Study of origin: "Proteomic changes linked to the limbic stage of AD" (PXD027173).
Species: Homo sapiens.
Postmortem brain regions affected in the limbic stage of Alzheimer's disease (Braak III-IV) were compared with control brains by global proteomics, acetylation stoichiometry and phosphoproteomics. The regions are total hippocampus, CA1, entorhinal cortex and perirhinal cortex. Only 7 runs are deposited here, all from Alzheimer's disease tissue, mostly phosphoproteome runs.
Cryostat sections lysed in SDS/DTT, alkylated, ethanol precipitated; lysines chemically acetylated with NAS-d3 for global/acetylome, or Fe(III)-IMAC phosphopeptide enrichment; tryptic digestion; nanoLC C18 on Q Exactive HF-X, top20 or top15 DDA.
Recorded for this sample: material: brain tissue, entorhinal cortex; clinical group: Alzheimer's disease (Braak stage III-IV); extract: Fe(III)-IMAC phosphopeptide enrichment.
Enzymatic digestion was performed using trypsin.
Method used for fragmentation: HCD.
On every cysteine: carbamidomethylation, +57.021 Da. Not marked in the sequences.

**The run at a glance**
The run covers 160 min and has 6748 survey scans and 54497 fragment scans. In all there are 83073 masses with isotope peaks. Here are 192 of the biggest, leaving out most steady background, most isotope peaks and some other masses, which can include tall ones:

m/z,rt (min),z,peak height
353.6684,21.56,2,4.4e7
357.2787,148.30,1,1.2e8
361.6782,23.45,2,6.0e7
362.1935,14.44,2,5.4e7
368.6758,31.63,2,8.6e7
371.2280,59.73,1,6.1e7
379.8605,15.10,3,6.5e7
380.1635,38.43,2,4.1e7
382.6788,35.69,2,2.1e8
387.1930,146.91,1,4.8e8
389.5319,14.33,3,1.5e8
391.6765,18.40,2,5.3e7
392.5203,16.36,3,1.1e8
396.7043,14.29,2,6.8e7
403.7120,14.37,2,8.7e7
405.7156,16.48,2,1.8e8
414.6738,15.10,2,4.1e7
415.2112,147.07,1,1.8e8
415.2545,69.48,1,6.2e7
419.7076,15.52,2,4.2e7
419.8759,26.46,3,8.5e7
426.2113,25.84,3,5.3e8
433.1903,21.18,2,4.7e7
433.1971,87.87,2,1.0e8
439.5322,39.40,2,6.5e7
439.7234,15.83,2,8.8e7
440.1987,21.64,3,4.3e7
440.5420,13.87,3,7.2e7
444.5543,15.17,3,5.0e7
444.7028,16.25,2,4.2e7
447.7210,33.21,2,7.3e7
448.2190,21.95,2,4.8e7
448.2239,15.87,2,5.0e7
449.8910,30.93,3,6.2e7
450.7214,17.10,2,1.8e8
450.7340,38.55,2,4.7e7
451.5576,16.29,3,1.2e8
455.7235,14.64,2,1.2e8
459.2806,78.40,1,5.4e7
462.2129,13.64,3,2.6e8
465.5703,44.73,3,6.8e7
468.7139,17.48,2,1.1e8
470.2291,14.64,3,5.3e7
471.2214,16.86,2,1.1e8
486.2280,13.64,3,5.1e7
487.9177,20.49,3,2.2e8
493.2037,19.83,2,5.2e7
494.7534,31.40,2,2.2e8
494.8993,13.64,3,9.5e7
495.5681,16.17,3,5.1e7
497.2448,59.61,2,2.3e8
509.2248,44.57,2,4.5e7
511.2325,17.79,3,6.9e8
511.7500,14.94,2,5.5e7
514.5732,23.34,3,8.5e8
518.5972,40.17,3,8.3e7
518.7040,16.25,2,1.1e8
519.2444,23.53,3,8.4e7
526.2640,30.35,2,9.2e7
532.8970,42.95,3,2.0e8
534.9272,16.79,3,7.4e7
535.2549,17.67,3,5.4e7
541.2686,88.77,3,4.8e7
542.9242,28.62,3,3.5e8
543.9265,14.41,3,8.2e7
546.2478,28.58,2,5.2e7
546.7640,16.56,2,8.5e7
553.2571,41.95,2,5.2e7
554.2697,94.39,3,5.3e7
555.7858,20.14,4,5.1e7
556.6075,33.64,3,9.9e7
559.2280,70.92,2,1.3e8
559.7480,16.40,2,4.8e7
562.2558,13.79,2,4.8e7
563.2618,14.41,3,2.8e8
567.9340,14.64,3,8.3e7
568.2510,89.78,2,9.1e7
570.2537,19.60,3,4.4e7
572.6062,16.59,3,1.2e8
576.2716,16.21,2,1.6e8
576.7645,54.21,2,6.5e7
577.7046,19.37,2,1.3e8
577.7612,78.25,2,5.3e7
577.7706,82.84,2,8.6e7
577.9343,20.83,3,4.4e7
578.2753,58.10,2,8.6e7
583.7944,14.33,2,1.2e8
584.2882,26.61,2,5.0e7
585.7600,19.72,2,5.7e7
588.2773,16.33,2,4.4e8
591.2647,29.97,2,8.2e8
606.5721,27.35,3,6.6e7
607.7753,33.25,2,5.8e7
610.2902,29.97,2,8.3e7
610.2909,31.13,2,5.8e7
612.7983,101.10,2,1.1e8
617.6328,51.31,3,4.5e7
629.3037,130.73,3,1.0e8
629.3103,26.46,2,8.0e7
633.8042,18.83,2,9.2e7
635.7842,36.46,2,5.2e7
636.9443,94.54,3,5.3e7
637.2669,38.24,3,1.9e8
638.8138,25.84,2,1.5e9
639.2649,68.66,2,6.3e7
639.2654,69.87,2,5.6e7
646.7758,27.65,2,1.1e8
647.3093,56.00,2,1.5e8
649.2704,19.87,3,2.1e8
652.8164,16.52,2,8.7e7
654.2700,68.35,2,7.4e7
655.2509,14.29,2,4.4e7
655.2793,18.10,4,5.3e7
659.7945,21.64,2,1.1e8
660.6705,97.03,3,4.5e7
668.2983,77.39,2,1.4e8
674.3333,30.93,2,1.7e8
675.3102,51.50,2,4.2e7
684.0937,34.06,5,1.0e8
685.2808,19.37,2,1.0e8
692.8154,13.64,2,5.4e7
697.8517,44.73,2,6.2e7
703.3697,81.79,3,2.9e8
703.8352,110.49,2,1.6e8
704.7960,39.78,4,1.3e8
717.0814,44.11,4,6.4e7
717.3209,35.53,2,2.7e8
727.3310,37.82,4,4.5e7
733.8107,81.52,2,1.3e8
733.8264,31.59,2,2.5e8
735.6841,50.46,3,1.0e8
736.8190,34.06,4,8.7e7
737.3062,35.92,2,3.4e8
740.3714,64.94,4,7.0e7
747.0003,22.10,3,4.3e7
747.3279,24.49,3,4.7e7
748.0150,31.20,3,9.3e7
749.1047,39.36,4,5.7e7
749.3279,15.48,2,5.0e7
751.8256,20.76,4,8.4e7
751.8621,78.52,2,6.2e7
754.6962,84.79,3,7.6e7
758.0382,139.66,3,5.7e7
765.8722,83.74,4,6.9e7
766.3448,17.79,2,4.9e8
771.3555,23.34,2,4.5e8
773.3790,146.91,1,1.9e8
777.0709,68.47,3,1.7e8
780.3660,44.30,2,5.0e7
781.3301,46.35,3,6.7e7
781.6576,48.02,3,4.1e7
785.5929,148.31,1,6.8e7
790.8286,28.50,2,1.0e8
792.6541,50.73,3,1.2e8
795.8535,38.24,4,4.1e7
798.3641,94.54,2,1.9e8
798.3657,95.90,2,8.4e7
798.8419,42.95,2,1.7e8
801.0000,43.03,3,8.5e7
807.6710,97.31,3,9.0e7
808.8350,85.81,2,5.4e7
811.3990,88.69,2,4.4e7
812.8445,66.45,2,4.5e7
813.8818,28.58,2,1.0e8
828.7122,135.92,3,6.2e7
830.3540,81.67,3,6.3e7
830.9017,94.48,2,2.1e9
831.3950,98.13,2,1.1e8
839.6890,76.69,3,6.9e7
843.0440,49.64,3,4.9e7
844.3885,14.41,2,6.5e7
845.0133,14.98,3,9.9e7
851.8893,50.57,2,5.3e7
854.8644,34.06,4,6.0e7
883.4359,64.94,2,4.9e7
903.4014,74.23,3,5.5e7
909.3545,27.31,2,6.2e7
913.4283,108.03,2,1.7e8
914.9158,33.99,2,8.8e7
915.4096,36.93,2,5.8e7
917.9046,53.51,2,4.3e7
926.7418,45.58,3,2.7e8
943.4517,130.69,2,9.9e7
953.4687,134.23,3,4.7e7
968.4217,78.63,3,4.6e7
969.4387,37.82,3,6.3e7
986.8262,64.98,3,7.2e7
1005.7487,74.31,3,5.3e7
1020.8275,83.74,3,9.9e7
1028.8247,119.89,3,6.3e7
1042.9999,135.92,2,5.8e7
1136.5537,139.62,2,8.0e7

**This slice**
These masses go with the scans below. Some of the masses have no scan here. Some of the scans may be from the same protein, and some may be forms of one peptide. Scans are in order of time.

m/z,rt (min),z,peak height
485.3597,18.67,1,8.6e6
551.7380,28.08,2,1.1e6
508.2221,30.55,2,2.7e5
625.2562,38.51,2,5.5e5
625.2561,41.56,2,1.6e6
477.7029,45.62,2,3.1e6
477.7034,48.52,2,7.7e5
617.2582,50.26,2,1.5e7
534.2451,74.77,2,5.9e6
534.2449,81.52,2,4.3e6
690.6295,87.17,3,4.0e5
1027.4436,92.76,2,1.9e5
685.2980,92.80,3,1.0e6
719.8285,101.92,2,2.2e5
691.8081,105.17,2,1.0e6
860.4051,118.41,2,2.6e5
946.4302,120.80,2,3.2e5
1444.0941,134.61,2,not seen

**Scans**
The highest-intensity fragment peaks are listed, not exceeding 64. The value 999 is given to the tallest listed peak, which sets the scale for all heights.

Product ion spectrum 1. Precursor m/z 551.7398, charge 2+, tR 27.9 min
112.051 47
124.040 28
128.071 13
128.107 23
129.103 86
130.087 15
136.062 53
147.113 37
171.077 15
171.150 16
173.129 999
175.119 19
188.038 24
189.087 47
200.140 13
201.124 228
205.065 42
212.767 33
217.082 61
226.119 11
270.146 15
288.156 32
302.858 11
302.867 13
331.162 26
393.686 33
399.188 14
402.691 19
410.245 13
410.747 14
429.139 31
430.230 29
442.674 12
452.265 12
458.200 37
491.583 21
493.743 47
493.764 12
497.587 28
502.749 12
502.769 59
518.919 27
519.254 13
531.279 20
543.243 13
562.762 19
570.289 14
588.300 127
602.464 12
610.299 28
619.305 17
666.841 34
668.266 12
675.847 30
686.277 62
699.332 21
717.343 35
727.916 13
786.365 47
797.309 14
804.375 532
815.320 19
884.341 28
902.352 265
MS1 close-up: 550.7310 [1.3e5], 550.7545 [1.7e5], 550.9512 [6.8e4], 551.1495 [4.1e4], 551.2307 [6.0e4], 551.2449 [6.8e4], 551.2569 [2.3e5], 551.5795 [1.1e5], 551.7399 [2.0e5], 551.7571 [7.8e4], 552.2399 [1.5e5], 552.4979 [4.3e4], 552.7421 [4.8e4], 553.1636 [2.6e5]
Putative IDs:
1. SISEGTVS[Phospho]DK [0.99]
From: Microtubule-associated protein 1B (MAP1B, P46821)
Peaks accounted for: 129.10 (y1-H2O) | 130.09 (y1-NH3) | 147.11 (y1) | 173.13 (a2) | 189.09 (internal SE-CO) | 201.12 (b2) | 217.08 (internal SE) | 270.15 (b3-H2O) | 288.16 (b3) | 331.16 (y3-H3PO4) | 399.19 (b4-H2O) | 402.69 (y8-H3PO4^2+) | 429.14 (y3) | 430.23 (y4-H3PO4) | 442.67 (y8-H2O^2+) | 502.75 (parent-H3PO4^2+) | 531.28 (y5-H3PO4) | 588.30 (y6-H3PO4) | 668.27 (y6-H2O) | 686.28 (y6) | 717.34 (y7-H3PO4) | 797.31 (y7-H2O) | 804.38 (y8-H3PO4) | 815.32 (y7) | 884.34 (y8-H2O) | 902.35 (y8)

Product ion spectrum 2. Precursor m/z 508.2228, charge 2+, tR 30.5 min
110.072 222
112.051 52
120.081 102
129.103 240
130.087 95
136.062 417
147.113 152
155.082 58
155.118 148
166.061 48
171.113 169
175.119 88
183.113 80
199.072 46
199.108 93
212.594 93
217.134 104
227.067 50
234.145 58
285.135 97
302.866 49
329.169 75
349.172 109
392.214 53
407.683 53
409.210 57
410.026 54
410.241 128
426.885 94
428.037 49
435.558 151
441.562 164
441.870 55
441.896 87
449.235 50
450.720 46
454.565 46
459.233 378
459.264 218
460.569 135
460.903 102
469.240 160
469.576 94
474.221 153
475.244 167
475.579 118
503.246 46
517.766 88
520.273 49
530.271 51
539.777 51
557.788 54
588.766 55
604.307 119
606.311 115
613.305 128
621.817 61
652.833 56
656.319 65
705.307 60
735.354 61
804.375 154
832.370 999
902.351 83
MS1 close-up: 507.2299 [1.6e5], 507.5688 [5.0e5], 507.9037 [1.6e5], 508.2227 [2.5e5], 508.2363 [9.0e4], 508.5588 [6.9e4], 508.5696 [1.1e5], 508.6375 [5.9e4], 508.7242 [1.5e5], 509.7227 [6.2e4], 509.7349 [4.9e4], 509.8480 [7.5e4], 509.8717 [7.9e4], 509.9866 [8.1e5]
Putative IDs:
1. IS[Phospho]EGTVSDK [0.95]
From: Microtubule-associated protein 1B (MAP1B, P46821)
Peaks accounted for: 129.10 (y1-H2O) | 130.09 (y1-NH3) | 147.11 (y1) | 183.11 (b2-H3PO4) | 349.17 (y3) | 459.23 (parent-H3PO4^2+) | 606.31 (y6) | 735.35 (y7) | 804.38 (y8-H3PO4) | 902.35 (y8)

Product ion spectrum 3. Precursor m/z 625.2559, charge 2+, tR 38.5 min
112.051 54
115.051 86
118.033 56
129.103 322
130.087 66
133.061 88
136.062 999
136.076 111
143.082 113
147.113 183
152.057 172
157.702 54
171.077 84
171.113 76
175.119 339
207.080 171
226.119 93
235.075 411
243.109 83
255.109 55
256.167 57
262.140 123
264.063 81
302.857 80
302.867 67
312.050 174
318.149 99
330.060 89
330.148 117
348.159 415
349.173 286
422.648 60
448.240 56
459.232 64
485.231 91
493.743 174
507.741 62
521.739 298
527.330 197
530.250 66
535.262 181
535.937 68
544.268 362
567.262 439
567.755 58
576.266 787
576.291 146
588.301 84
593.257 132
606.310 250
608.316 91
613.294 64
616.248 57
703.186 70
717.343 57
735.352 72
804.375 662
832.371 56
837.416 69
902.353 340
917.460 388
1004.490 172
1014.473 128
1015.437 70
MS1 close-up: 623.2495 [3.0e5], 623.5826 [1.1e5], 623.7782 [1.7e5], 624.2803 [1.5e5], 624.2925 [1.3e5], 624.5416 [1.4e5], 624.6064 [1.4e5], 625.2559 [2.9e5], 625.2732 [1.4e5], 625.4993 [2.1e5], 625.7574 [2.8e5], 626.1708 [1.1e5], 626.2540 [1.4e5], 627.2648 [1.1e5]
Relative to scan 1, this peptide measures about 147.03 Da heavier. The peaks in common include scan 1's y1 and y8. Moved by the same mass: that scan's b2 to 348.16 (b3 here).
Putative IDs:
1. M[Oxidation]SIS[Phospho]EGTVSDK [0.99]
From: Microtubule-associated protein 1B (MAP1B, P46821)
Peaks accounted for: 129.10 (y1-H2O) | 130.09 (y1-NH3) | 147.11 (y1) | 171.08 (b2-CH4SO) | 207.08 (a2) | 235.08 (b2) | 262.14 (y2) | 330.15 (b3-H2O) | 348.16 (b3) | 349.17 (y3) | 448.24 (y4) | 459.23 (y9-H3PO4^2+) | 576.27 (parent-H3PO4^2+) | 588.30 (y6-H2O) | 593.26 (parent-CH4SO^2+) | 606.31 (y6) | 616.25 (parent-H2O^2+) | 717.34 (y7-H2O) | 735.35 (y7) | 804.38 (y8-H3PO4) | 902.35 (y8) | 917.46 (y9-H3PO4) | 1004.49 (y10-H3PO4) | 1015.44 (y9)

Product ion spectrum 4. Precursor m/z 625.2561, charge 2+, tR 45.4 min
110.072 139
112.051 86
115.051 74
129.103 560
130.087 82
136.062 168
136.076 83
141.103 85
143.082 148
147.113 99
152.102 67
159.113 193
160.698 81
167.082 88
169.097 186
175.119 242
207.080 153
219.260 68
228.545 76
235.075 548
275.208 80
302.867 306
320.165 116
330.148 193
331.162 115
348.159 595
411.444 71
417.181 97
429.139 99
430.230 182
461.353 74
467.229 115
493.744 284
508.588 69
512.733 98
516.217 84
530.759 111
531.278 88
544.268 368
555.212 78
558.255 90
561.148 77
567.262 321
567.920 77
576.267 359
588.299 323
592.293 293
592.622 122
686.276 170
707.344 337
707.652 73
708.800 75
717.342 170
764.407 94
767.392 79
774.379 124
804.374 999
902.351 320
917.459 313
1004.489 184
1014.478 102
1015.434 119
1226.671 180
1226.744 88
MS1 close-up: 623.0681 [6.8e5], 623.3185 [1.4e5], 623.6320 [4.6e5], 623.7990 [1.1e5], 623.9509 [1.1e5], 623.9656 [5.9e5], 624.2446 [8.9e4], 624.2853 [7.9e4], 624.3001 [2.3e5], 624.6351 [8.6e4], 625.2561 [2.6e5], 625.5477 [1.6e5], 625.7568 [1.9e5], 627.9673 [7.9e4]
Same precursor as scan 3, but 7 min later. A modification may sit on another residue here, which would move the fragments between the two sites. The peaks in common include that scan's b2, b3, y1, y8 and y9.
Putative IDs:
1. M[Oxidation]SISEGTVS[Phospho]DK [0.99]
From: Microtubule-associated protein 1B (MAP1B, P46821)
Peaks accounted for: 129.10 (y1-H2O) | 130.09 (y1-NH3) | 147.11 (y1) | 207.08 (a2) | 235.08 (b2) | 320.17 (a3) | 330.15 (b3-H2O) | 331.16 (y3-H3PO4) | 348.16 (b3) | 417.18 (b4-H2O) | 429.14 (y3) | 430.23 (y4-H3PO4) | 531.28 (y5-H3PO4) | 576.27 (parent-H3PO4^2+) | 588.30 (y6-H3PO4) | 686.28 (y6) | 717.34 (y7-H3PO4) | 804.37 (y8-H3PO4) | 902.35 (y8) | 917.46 (y9-H3PO4) | 1004.49 (y10-H3PO4) | 1015.43 (y9)

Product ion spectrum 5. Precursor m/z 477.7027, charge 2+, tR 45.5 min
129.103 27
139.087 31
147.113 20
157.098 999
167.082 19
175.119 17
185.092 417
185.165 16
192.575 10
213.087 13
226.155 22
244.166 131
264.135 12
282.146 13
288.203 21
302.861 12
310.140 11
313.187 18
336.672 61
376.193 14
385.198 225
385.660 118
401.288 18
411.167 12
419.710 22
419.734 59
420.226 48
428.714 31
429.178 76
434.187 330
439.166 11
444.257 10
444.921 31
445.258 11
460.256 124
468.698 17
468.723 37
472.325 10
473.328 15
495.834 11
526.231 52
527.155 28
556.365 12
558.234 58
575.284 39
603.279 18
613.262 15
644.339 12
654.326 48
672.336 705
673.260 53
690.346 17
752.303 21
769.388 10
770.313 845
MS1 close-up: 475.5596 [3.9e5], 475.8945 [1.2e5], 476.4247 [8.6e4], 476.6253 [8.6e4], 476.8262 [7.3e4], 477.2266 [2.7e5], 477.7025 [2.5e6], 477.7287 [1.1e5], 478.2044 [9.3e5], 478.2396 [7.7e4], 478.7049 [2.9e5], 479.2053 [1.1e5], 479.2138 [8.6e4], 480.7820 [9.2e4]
Putative IDs:
1. SPPDFS[Phospho]PK [0.99]
From: Microtubule-associated protein 1B (MAP1B, P46821)
Peaks accounted for: 129.10 (y1-H2O) | 147.11 (y1) | 157.10 (a2) | 167.08 (b2-H2O) | 185.09 (b2) | 213.09 (internal PD) | 226.16 (y2-H2O) | 244.17 (y2) | 264.14 (b3-H2O) | 282.15 (b3) | 310.14 (internal PPD) | 313.19 (y3-H3PO4) | 336.67 (y6-H3PO4^2+) | 385.20 (y7-H3PO4^2+) | 385.66 (y6^2+) | 411.17 (y3) | 428.71 (parent-H3PO4^2+) | 434.19 (y7^2+) | 460.26 (y4-H3PO4) | 468.70 (parent-H2O^2+) | 526.23 (b5-H2O) | 527.16 (internal PDFS[Phospho]) | 558.23 (y4) | 575.28 (y5-H3PO4) | 613.26 (b6-H3PO4) | 672.34 (y6-H3PO4) | 673.26 (y5) | 752.30 (y6-H2O) | 769.39 (y7-H3PO4) | 770.31 (y6)

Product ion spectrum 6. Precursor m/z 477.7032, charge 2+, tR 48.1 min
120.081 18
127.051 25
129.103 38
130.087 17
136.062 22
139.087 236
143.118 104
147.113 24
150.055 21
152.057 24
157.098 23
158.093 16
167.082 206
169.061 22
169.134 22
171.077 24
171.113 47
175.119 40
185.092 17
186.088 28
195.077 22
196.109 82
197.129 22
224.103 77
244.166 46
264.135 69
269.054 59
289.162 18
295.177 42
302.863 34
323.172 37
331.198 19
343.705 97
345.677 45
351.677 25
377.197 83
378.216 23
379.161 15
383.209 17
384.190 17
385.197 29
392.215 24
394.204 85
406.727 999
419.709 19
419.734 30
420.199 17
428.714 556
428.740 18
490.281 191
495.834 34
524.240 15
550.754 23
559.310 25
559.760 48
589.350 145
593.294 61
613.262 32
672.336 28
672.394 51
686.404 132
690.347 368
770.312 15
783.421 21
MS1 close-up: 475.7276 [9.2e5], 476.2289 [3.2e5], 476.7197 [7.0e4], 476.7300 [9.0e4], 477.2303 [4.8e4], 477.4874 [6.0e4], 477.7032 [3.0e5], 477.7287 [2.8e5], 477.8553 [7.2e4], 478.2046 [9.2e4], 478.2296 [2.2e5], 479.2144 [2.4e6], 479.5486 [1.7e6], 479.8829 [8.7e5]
Putative IDs:
1. S[Phospho]PPDFSPK [0.99]
From: Microtubule-associated protein 1B (MAP1B, P46821)
Peaks accounted for: 120.08 (immonium F) | 129.10 (y1-H2O) | 130.09 (y1-NH3) | 147.11 (y1) | 167.08 (b2-H3PO4) | 244.17 (y2) | 264.14 (b3-H3PO4) | 331.20 (y3) | 345.68 (y6^2+) | 379.16 (b4-H3PO4) | 385.20 (y7-H2O^2+) | 394.20 (y7^2+) | 428.71 (parent-H3PO4^2+) | 593.29 (y5) | 613.26 (b6-H3PO4) | 672.34 (y6-H2O) | 690.35 (y6)

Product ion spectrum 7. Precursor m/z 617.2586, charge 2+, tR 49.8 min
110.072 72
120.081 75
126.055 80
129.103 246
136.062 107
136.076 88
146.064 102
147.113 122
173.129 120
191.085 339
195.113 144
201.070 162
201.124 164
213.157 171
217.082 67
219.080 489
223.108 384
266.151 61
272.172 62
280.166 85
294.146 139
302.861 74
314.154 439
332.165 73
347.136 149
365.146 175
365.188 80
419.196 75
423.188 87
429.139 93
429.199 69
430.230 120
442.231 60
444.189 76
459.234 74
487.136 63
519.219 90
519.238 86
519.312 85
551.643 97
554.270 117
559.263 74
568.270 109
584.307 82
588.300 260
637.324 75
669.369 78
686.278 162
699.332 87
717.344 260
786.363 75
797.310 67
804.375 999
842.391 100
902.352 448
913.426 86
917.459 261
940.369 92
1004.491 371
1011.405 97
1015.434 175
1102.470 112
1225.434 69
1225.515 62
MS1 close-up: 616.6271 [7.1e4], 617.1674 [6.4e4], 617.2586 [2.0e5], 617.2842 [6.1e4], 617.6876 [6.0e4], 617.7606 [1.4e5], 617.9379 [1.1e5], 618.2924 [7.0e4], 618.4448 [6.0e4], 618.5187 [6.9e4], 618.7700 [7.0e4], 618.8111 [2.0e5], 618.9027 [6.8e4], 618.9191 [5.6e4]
Relative to scan 3, this peptide measures about 15.99 Da lighter. Shared peaks include that scan's y1, y8 and y9. Shifted by that mass: scan 3's b2 to 219.08, b3 to 332.17.
Putative IDs:
1. MSISEGTVS[Phospho]DK [0.99]
From: Microtubule-associated protein 1B (MAP1B, P46821)
Peaks accounted for: 129.10 (y1-H2O) | 147.11 (y1) | 173.13 (internal SI-CO) | 191.09 (a2) | 201.07 (b2-H2O) | 201.12 (internal SI) | 217.08 (internal SE) | 219.08 (b2) | 314.15 (b3-H2O) | 332.17 (b3) | 419.20 (b4) | 429.14 (y3) | 430.23 (y4-H3PO4) | 459.23 (y9-H3PO4^2+) | 568.27 (parent-H3PO4^2+) | 588.30 (y6-H3PO4) | 686.28 (y6) | 717.34 (y7-H3PO4) | 797.31 (y7-H2O) | 804.38 (y8-H3PO4) | 902.35 (y8) | 917.46 (y9-H3PO4) | 1004.49 (y10-H3PO4) | 1015.43 (y9) | 1102.47 (y10)

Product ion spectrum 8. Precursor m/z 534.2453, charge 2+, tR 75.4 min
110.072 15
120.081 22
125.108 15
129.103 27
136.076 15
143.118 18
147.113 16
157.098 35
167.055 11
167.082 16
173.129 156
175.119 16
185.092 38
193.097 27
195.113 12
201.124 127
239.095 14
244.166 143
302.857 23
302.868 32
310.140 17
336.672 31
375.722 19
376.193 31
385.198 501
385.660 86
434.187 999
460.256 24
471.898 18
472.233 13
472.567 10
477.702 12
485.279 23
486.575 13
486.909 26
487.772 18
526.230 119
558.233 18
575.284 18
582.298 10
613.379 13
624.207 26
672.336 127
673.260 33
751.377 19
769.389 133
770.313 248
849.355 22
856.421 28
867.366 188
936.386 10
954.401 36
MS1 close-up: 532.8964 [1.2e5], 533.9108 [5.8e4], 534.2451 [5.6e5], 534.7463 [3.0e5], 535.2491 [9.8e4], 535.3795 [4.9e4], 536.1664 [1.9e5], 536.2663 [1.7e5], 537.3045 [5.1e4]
Against scan 5, the neutral mass is about 113.09 Da heavier. Shared peaks include that scan's y1, y2, y4, y5, y6, y6^2+ and y7^2+.
Putative IDs:
1. ISPPDFS[Phospho]PK [0.99]
From: Microtubule-associated protein 1B (MAP1B, P46821)
Peaks accounted for: 120.08 (immonium F) | 129.10 (y1-H2O) | 147.11 (y1) | 157.10 (internal SP-CO) | 167.08 (internal SP-H2O) | 173.13 (a2) | 185.09 (internal SP) | 195.11 (internal PP) | 201.12 (b2) | 244.17 (y2) | 310.14 (internal PPD) | 336.67 (y6-H3PO4^2+) | 385.20 (y7-H3PO4^2+) | 385.66 (y6^2+) | 434.19 (y7^2+) | 460.26 (y4-H3PO4) | 477.70 (y8^2+) | 558.23 (y4) | 575.28 (y5-H3PO4) | 624.21 (internal PPDFS[Phospho]) | 672.34 (y6-H3PO4) | 673.26 (y5) | 769.39 (y7-H3PO4) | 770.31 (y6) | 849.36 (y7-H2O) | 856.42 (y8-H3PO4) | 867.37 (y7) | 936.39 (y8-H2O) | 954.40 (y8)

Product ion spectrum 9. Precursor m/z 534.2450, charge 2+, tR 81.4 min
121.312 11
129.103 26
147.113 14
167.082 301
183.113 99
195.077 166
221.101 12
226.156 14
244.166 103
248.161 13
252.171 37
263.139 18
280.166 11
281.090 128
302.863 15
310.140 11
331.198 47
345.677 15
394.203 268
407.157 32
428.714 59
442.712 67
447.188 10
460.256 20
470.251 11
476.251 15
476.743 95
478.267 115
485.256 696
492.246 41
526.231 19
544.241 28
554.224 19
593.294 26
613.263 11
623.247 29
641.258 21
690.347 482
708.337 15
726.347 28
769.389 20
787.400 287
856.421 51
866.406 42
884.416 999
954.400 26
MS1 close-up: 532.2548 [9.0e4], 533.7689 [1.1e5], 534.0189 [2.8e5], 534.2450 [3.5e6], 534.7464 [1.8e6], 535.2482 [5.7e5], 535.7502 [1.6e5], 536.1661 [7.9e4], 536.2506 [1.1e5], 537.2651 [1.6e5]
The same precursor as scan 8, but 6 min later. A modification may sit on another residue here, which would move the fragments between the two sites. Recurring here: scan 8's y1, y2 and y8.
Putative IDs:
1. IS[Phospho]PPDFSPK [0.99]
From: Microtubule-associated protein 1B (MAP1B, P46821)
Peaks accounted for: 129.10 (y1-H2O) | 147.11 (y1) | 183.11 (b2-H3PO4) | 226.16 (y2-H2O) | 244.17 (y2) | 280.17 (b3-H3PO4) | 281.09 (b2) | 310.14 (internal PPD) | 331.20 (y3) | 345.68 (y6^2+) | 394.20 (y7^2+) | 428.71 (y8-H3PO4^2+) | 447.19 (internal PDFS) | 460.26 (y4-H2O) | 478.27 (y4) | 485.26 (parent-H3PO4^2+) | 492.25 (b5-H3PO4) | 544.24 (internal PPDFS) | 593.29 (y5) | 690.35 (y6) | 726.35 (b7-H3PO4) | 769.39 (y7-H2O) | 787.40 (y7) | 856.42 (y8-H3PO4) | 954.40 (y8)

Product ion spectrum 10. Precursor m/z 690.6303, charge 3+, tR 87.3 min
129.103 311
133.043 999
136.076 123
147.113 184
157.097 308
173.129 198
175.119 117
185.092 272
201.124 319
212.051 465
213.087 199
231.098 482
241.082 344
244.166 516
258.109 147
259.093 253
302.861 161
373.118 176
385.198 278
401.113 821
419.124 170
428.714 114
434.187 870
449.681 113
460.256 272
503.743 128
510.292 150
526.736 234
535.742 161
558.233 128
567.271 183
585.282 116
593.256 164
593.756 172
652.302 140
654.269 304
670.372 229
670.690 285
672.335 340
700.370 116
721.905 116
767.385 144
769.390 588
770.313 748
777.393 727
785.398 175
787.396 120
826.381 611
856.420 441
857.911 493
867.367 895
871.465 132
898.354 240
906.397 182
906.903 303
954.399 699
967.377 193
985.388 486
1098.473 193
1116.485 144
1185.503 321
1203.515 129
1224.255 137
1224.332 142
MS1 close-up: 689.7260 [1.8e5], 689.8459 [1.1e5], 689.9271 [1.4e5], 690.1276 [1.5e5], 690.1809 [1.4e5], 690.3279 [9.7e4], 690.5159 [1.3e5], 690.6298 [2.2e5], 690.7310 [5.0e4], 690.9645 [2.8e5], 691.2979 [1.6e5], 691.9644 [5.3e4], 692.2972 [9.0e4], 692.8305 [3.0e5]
Against scan 8, the neutral mass is about 1002.39 Da heavier. Shared peaks include scan 8's y1, y2, y4, y6, y7, y7^2+ and y8. Shifted by that mass: that scan's b2 to 1203.52 (b10 here).
Putative IDs:
1. EECPRPM[Oxidation]SISPPDFS[Phospho]PK [0.99]
From: Microtubule-associated protein 1B (MAP1B, P46821)
Peaks accounted for: 129.10 (y1-H2O) | 133.04 (immonium C(cam)) | 147.11 (y1) | 157.10 (y3-H3PO4^2+) | 173.13 (internal SI-CO) | 185.09 (internal SP) | 201.12 (internal SI) | 213.09 (internal PD) | 231.10 (a2) | 241.08 (b2-H2O) | 244.17 (y2) | 259.09 (b2) | 385.20 (y7-H3PO4^2+) | 401.11 (b3-H2O) | 419.12 (b3) | 428.71 (y8-H3PO4^2+) | 434.19 (y7^2+) | 449.68 (b7-H2O^2+) | 460.26 (y4-H3PO4) | 558.23 (y4) | 585.28 (internal PRPM[Oxidation]S) | 593.26 (b10-H2O^2+) | 593.76 (b10-H2O^2+ isotope) | 654.27 (b5-H2O) | 672.34 (y6-H3PO4) | 769.39 (y7-H3PO4) | 770.31 (y6) | 777.39 (y14-H3PO4^2+) | 826.38 (y14^2+) | 856.42 (y8-H3PO4) | 867.37 (y7) | 898.35 (b7-H2O) | 906.40 (y15^2+) | 906.90 (y15^2+ isotope) | 954.40 (y8) | 985.39 (b8-H2O) | 1098.47 (b9-H2O) | 1116.49 (b9) | 1185.50 (b10-H2O) | 1203.52 (b10)

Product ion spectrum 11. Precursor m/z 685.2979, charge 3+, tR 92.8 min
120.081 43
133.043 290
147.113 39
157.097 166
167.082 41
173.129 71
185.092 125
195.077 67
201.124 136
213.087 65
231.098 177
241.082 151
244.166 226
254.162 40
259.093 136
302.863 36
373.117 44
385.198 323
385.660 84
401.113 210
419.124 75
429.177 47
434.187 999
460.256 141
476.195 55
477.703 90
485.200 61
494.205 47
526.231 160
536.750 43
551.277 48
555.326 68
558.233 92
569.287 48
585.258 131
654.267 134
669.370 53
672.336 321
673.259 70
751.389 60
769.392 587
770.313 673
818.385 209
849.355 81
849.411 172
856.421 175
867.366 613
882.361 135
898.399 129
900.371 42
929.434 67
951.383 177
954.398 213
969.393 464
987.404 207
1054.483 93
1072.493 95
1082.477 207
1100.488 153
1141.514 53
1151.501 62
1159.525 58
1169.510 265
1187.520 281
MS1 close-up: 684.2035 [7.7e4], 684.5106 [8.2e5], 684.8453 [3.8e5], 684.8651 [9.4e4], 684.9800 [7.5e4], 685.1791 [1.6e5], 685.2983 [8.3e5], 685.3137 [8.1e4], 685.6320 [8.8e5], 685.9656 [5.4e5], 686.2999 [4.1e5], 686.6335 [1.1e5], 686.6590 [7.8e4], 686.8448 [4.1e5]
Against scan 10, the neutral mass is about 16.00 Da lighter. Recurring here: scan 10's b3, y1, y2, y4, y6, y7, y7^2+ and y8. Shifted by that mass, divided by the ion's charge: that scan's b9 to 1100.49, b10 to 1187.52, y14^2+ to 818.39, y15^2+ to 898.40.
Putative IDs:
1. EECPRPMSISPPDFS[Phospho]PK [0.99]
From: Microtubule-associated protein 1B (MAP1B, P46821)
Peaks accounted for: 120.08 (immonium F) | 133.04 (immonium C(cam)) | 147.11 (y1) | 157.10 (y3-H3PO4^2+) | 167.08 (internal SP-H2O) | 173.13 (internal SI-CO) | 185.09 (internal SP) | 201.12 (internal SI) | 213.09 (internal PD) | 231.10 (a2) | 241.08 (b2-H2O) | 244.17 (y2) | 254.16 (internal PR) | 259.09 (b2) | 385.20 (y7-H3PO4^2+) | 385.66 (y6^2+) | 401.11 (b3-H2O) | 419.12 (b3) | 434.19 (y7^2+) | 460.26 (y4-H3PO4) | 477.70 (y8^2+) | 485.20 (b8-H2O^2+) | 494.21 (b8^2+) | 558.23 (y4) | 569.29 (internal PRPMS) | 585.26 (b10-H2O^2+) | 654.27 (b5-H2O) | 672.34 (y6-H3PO4) | 673.26 (y5) | 769.39 (y7-H3PO4) | 770.31 (y6) | 818.39 (y14^2+) | 849.36 (y7-H2O) | 849.41 (y15-H3PO4^2+) | 856.42 (y8-H3PO4) | 867.37 (y7) | 882.36 (b7-H2O) | 898.40 (y15^2+) | 900.37 (b7) | 954.40 (y8) | 969.39 (b8-H2O) | 987.40 (b8) | 1072.49 (a9) | 1082.48 (b9-H2O) | 1100.49 (b9) | 1159.53 (a10) | 1169.51 (b10-H2O) | 1187.52 (b10)

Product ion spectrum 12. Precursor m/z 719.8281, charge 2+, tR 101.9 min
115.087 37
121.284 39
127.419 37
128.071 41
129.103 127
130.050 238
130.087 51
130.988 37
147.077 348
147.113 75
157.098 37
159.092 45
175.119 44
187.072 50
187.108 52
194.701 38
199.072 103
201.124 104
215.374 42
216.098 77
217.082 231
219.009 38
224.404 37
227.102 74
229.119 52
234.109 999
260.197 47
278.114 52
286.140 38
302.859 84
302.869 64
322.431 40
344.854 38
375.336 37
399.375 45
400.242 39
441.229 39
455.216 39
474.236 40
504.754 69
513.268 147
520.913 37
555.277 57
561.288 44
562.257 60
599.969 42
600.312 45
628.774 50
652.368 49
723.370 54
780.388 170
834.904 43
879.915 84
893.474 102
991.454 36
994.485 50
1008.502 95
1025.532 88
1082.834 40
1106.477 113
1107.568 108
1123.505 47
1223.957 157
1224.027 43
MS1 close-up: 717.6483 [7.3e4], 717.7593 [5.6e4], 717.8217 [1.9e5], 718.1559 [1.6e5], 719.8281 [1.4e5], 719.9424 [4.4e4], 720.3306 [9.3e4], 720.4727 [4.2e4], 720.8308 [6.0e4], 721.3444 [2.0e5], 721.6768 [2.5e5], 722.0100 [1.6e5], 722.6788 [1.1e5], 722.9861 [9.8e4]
Putative IDs:
1. LGDVS[Phospho]PTQIDVSQ [0.85]
2. LGDVSPT[Phospho]QIDVSQ [0.15]
These differ only in where the modification sits.
From: Microtubule-associated protein 1B (MAP1B, P46821)
Peaks accounted for (first sequence): 130.05 (y1-NH3) | 147.08 (y1) | 187.11 (internal VS) | 201.12 (internal ID-CO) | 216.10 (y2-H2O) | 217.08 (y2-NH3) | 229.12 (internal ID) | 234.11 (y2) | 286.14 (b3) | 555.28 (internal PTQID) | 561.29 (y5) | 780.39 (b8-H3PO4) | 893.47 (b9-H3PO4) | 991.45 (b9) | 1008.50 (b10-H3PO4) | 1106.48 (b10) | 1107.57 (b11-H3PO4)

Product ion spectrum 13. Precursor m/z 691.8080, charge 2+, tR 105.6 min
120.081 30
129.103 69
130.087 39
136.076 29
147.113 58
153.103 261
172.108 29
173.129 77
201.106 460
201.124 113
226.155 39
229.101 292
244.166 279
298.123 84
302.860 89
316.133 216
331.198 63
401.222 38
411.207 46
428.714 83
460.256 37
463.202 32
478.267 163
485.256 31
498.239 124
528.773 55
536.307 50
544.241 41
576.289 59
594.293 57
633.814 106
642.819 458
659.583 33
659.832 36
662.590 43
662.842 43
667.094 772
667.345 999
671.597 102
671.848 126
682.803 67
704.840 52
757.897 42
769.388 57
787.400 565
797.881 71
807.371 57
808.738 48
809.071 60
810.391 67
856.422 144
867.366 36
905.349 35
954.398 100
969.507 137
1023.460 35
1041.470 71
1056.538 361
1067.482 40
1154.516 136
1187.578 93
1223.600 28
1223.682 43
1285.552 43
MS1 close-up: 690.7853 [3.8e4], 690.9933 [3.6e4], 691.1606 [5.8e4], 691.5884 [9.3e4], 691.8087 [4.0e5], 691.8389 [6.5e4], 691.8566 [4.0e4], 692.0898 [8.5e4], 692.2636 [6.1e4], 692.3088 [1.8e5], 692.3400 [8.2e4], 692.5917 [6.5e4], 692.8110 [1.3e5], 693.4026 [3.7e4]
Against scan 8, this peptide measures about 315.13 Da heavier. Recurring here: scan 8's y1, y2 and y8.
Putative IDs:
1. PMSIS[Phospho]PPDFSPK [0.99]
From: Microtubule-associated protein 1B (MAP1B, P46821)
Peaks accounted for: 120.08 (immonium F) | 129.10 (y1-H2O) | 130.09 (y1-NH3) | 147.11 (y1) | 173.13 (internal SI-CO) | 201.11 (a2) | 201.12 (internal SI) | 226.16 (y2-H2O) | 229.10 (b2) | 244.17 (y2) | 298.12 (b3-H2O) | 316.13 (b3) | 331.20 (y3) | 411.21 (b4-H2O) | 428.71 (y8-H3PO4^2+) | 460.26 (y4-H2O) | 478.27 (y4) | 485.26 (y9-H3PO4^2+) | 498.24 (b5-H3PO4) | 528.77 (y10-H3PO4^2+) | 544.24 (internal PPDFS) | 594.29 (y11-H3PO4^2+) | 642.82 (parent-H3PO4^2+) | 682.80 (parent-H2O^2+) | 769.39 (y7-H2O) | 787.40 (y7) | 807.37 (b8-H3PO4) | 856.42 (y8-H3PO4) | 905.35 (b8) | 954.40 (y8) | 969.51 (y9-H3PO4) | 1041.47 (b10-H3PO4) | 1056.54 (y10-H3PO4) | 1067.48 (y9) | 1154.52 (y10) | 1187.58 (y11-H3PO4) | 1285.55 (y11)

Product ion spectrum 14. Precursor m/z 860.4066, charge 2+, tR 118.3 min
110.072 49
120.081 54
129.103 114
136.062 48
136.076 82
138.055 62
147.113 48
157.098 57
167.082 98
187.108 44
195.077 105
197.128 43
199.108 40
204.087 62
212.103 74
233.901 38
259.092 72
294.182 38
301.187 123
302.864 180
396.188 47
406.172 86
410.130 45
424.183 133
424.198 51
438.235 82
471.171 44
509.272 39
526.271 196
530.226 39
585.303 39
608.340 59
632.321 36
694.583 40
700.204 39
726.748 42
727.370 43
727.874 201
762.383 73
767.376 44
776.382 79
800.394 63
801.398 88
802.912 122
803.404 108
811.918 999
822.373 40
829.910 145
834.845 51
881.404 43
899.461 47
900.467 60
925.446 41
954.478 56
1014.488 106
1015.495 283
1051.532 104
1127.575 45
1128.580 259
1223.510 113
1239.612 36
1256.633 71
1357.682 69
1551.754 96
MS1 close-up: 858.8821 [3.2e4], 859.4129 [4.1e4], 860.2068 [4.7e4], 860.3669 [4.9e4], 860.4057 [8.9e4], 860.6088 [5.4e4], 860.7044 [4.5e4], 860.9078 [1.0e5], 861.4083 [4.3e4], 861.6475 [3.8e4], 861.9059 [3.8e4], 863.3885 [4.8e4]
Putative IDs:
1. VS[Phospho]PTQIDVSQFGSFK [0.75]
2. VSPT[Phospho]QIDVSQFGSFK [0.10]
These differ only in where the modification sits.
From: Microtubule-associated protein 1B (MAP1B, P46821)
Peaks accounted for (first sequence): 120.08 (immonium F) | 129.10 (y1-H2O) | 147.11 (y1) | 294.18 (y2) | 438.24 (y4) | 585.30 (y5) | 608.34 (b6-H3PO4) | 727.37 (y13^2+) | 800.39 (y7) | 899.46 (y8) | 1014.49 (y9) | 1127.58 (y10)

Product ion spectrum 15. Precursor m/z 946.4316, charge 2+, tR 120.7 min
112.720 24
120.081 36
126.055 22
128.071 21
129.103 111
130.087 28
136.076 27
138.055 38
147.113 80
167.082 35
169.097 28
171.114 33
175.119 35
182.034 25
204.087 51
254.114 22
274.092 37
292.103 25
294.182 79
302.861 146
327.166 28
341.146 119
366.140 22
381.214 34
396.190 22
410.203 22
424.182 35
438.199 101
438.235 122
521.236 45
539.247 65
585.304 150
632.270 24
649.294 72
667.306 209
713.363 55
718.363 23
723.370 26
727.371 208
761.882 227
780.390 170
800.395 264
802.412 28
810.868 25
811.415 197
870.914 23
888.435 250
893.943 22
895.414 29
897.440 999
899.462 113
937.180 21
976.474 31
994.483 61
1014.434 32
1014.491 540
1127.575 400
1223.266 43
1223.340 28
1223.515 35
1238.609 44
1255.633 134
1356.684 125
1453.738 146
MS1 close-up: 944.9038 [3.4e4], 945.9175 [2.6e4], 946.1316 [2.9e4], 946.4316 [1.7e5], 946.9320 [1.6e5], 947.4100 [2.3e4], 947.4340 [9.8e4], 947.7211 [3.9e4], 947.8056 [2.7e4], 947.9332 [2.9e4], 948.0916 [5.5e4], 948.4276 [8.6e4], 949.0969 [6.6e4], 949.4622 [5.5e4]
Putative IDs:
1. GDVS[Phospho]PTQIDVSQFGSFK [0.99]
From: Microtubule-associated protein 1B (MAP1B, P46821)
Peaks accounted for: 120.08 (immonium F) | 129.10 (y1-H2O) | 130.09 (y1-NH3) | 147.11 (y1) | 254.11 (b3-H2O) | 294.18 (y2) | 327.17 (internal PTQ) | 341.15 (b4-H3PO4) | 381.21 (y3) | 438.20 (b5-H3PO4) | 438.24 (y4) | 539.25 (b6-H3PO4) | 585.30 (y5) | 667.31 (b7-H3PO4) | 713.36 (y6) | 718.36 (y13-H2O^2+) | 727.37 (y13^2+) | 761.88 (y14-H3PO4^2+) | 780.39 (b8-H3PO4) | 800.40 (y7) | 810.87 (y14^2+) | 811.42 (y15-H3PO4^2+) | 895.41 (b9-H3PO4) | 897.44 (parent-H3PO4^2+) | 899.46 (y8) | 994.48 (b10-H3PO4) | 1014.49 (y9) | 1127.58 (y10) | 1238.61 (y11-NH3) | 1255.63 (y11) | 1356.68 (y12) | 1453.74 (y13)

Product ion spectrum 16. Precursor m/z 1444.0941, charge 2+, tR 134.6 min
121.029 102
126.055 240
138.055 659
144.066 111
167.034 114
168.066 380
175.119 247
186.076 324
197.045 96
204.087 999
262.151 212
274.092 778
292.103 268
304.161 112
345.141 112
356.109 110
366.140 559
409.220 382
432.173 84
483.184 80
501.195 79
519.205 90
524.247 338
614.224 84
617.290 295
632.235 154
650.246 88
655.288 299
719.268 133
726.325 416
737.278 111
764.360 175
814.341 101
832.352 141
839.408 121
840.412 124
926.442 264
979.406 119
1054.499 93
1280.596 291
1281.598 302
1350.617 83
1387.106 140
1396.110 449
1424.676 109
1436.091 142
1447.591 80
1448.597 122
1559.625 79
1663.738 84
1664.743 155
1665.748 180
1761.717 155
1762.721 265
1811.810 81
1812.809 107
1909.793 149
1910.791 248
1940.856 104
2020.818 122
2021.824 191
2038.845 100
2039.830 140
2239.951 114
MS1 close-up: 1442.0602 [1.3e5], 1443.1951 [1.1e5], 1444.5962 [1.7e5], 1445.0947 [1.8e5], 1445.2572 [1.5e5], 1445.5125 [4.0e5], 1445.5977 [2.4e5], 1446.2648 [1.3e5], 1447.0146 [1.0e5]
Putative IDs:
1. SEQSSMSIEFGQES[Phospho]PEQSLAMDFSR [0.99]
From: Microtubule-associated protein 1B (MAP1B, P46821)
Peaks accounted for: 175.12 (y1) | 262.15 (y2) | 345.14 (b3) | 409.22 (y3) | 432.17 (b4) | 501.20 (b5-H2O) | 519.21 (b5) | 524.25 (y4) | 632.24 (b6-H2O) | 650.25 (b6) | 655.29 (y5) | 719.27 (b7-H2O) | 726.33 (y6) | 737.28 (b7) | 832.35 (b8-H2O) | 839.41 (y7) | 840.41 (y7 isotope) | 926.44 (y8) | 979.41 (b9) | 1054.50 (y9) | 1280.60 (y11) | 1281.60 (y11 isotope) | 1447.59 (y12) | 1448.60 (y12 isotope) | 1663.74 (y15-H3PO4) | 1664.74 (y15-H3PO4 isotope) | 1665.75 (y15-H3PO4 2nd isotope) | 1761.72 (y15) | 1762.72 (y15 isotope) | 2020.82 (y17-NH3) | 2021.82 (y17-NH3 isotope)

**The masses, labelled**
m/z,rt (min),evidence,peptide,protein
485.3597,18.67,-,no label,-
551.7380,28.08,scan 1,SISEGTVS[Phospho]DK,MAP1B
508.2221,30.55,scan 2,IS[Phospho]EGTVSDK,MAP1B
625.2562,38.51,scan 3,M[Oxidation]SIS[Phospho]EGTVSDK,MAP1B
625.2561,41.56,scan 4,M[Oxidation]SISEGTVS[Phospho]DK,MAP1B
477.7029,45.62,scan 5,SPPDFS[Phospho]PK,MAP1B
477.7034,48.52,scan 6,S[Phospho]PPDFSPK,MAP1B
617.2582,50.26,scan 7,MSISEGTVS[Phospho]DK,MAP1B
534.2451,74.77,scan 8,ISPPDFS[Phospho]PK,MAP1B
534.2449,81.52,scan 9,IS[Phospho]PPDFSPK,MAP1B
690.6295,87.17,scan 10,EECPRPM[Oxidation]SISPPDFS[Phospho]PK,MAP1B
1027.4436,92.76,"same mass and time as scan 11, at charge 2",EECPRPMSISPPDFS[Phospho]PK,MAP1B
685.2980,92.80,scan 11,EECPRPMSISPPDFS[Phospho]PK,MAP1B
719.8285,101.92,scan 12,LGDVS[Phospho]PTQIDVSQ (site uncertain),MAP1B
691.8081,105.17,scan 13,PMSIS[Phospho]PPDFSPK,MAP1B
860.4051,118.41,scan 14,VS[Phospho]PTQIDVSQFGSFK (site uncertain),MAP1B
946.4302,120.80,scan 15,GDVS[Phospho]PTQIDVSQFGSFK,MAP1B
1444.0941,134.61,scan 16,SEQSSMSIEFGQES[Phospho]PEQSLAMDFSR,MAP1B

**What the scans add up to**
- Scans 1, 2, 3, 4, 5, 6, 7, 8, 9, 10, 11, 12, 13, 14, 15 and 16: 11 peptides of Microtubule-associated protein 1B (MAP1B, P46821). These scans cover residues 1497-1514, 1519-1529, 1611-1627 and 1640-1664 of its 2468 residues.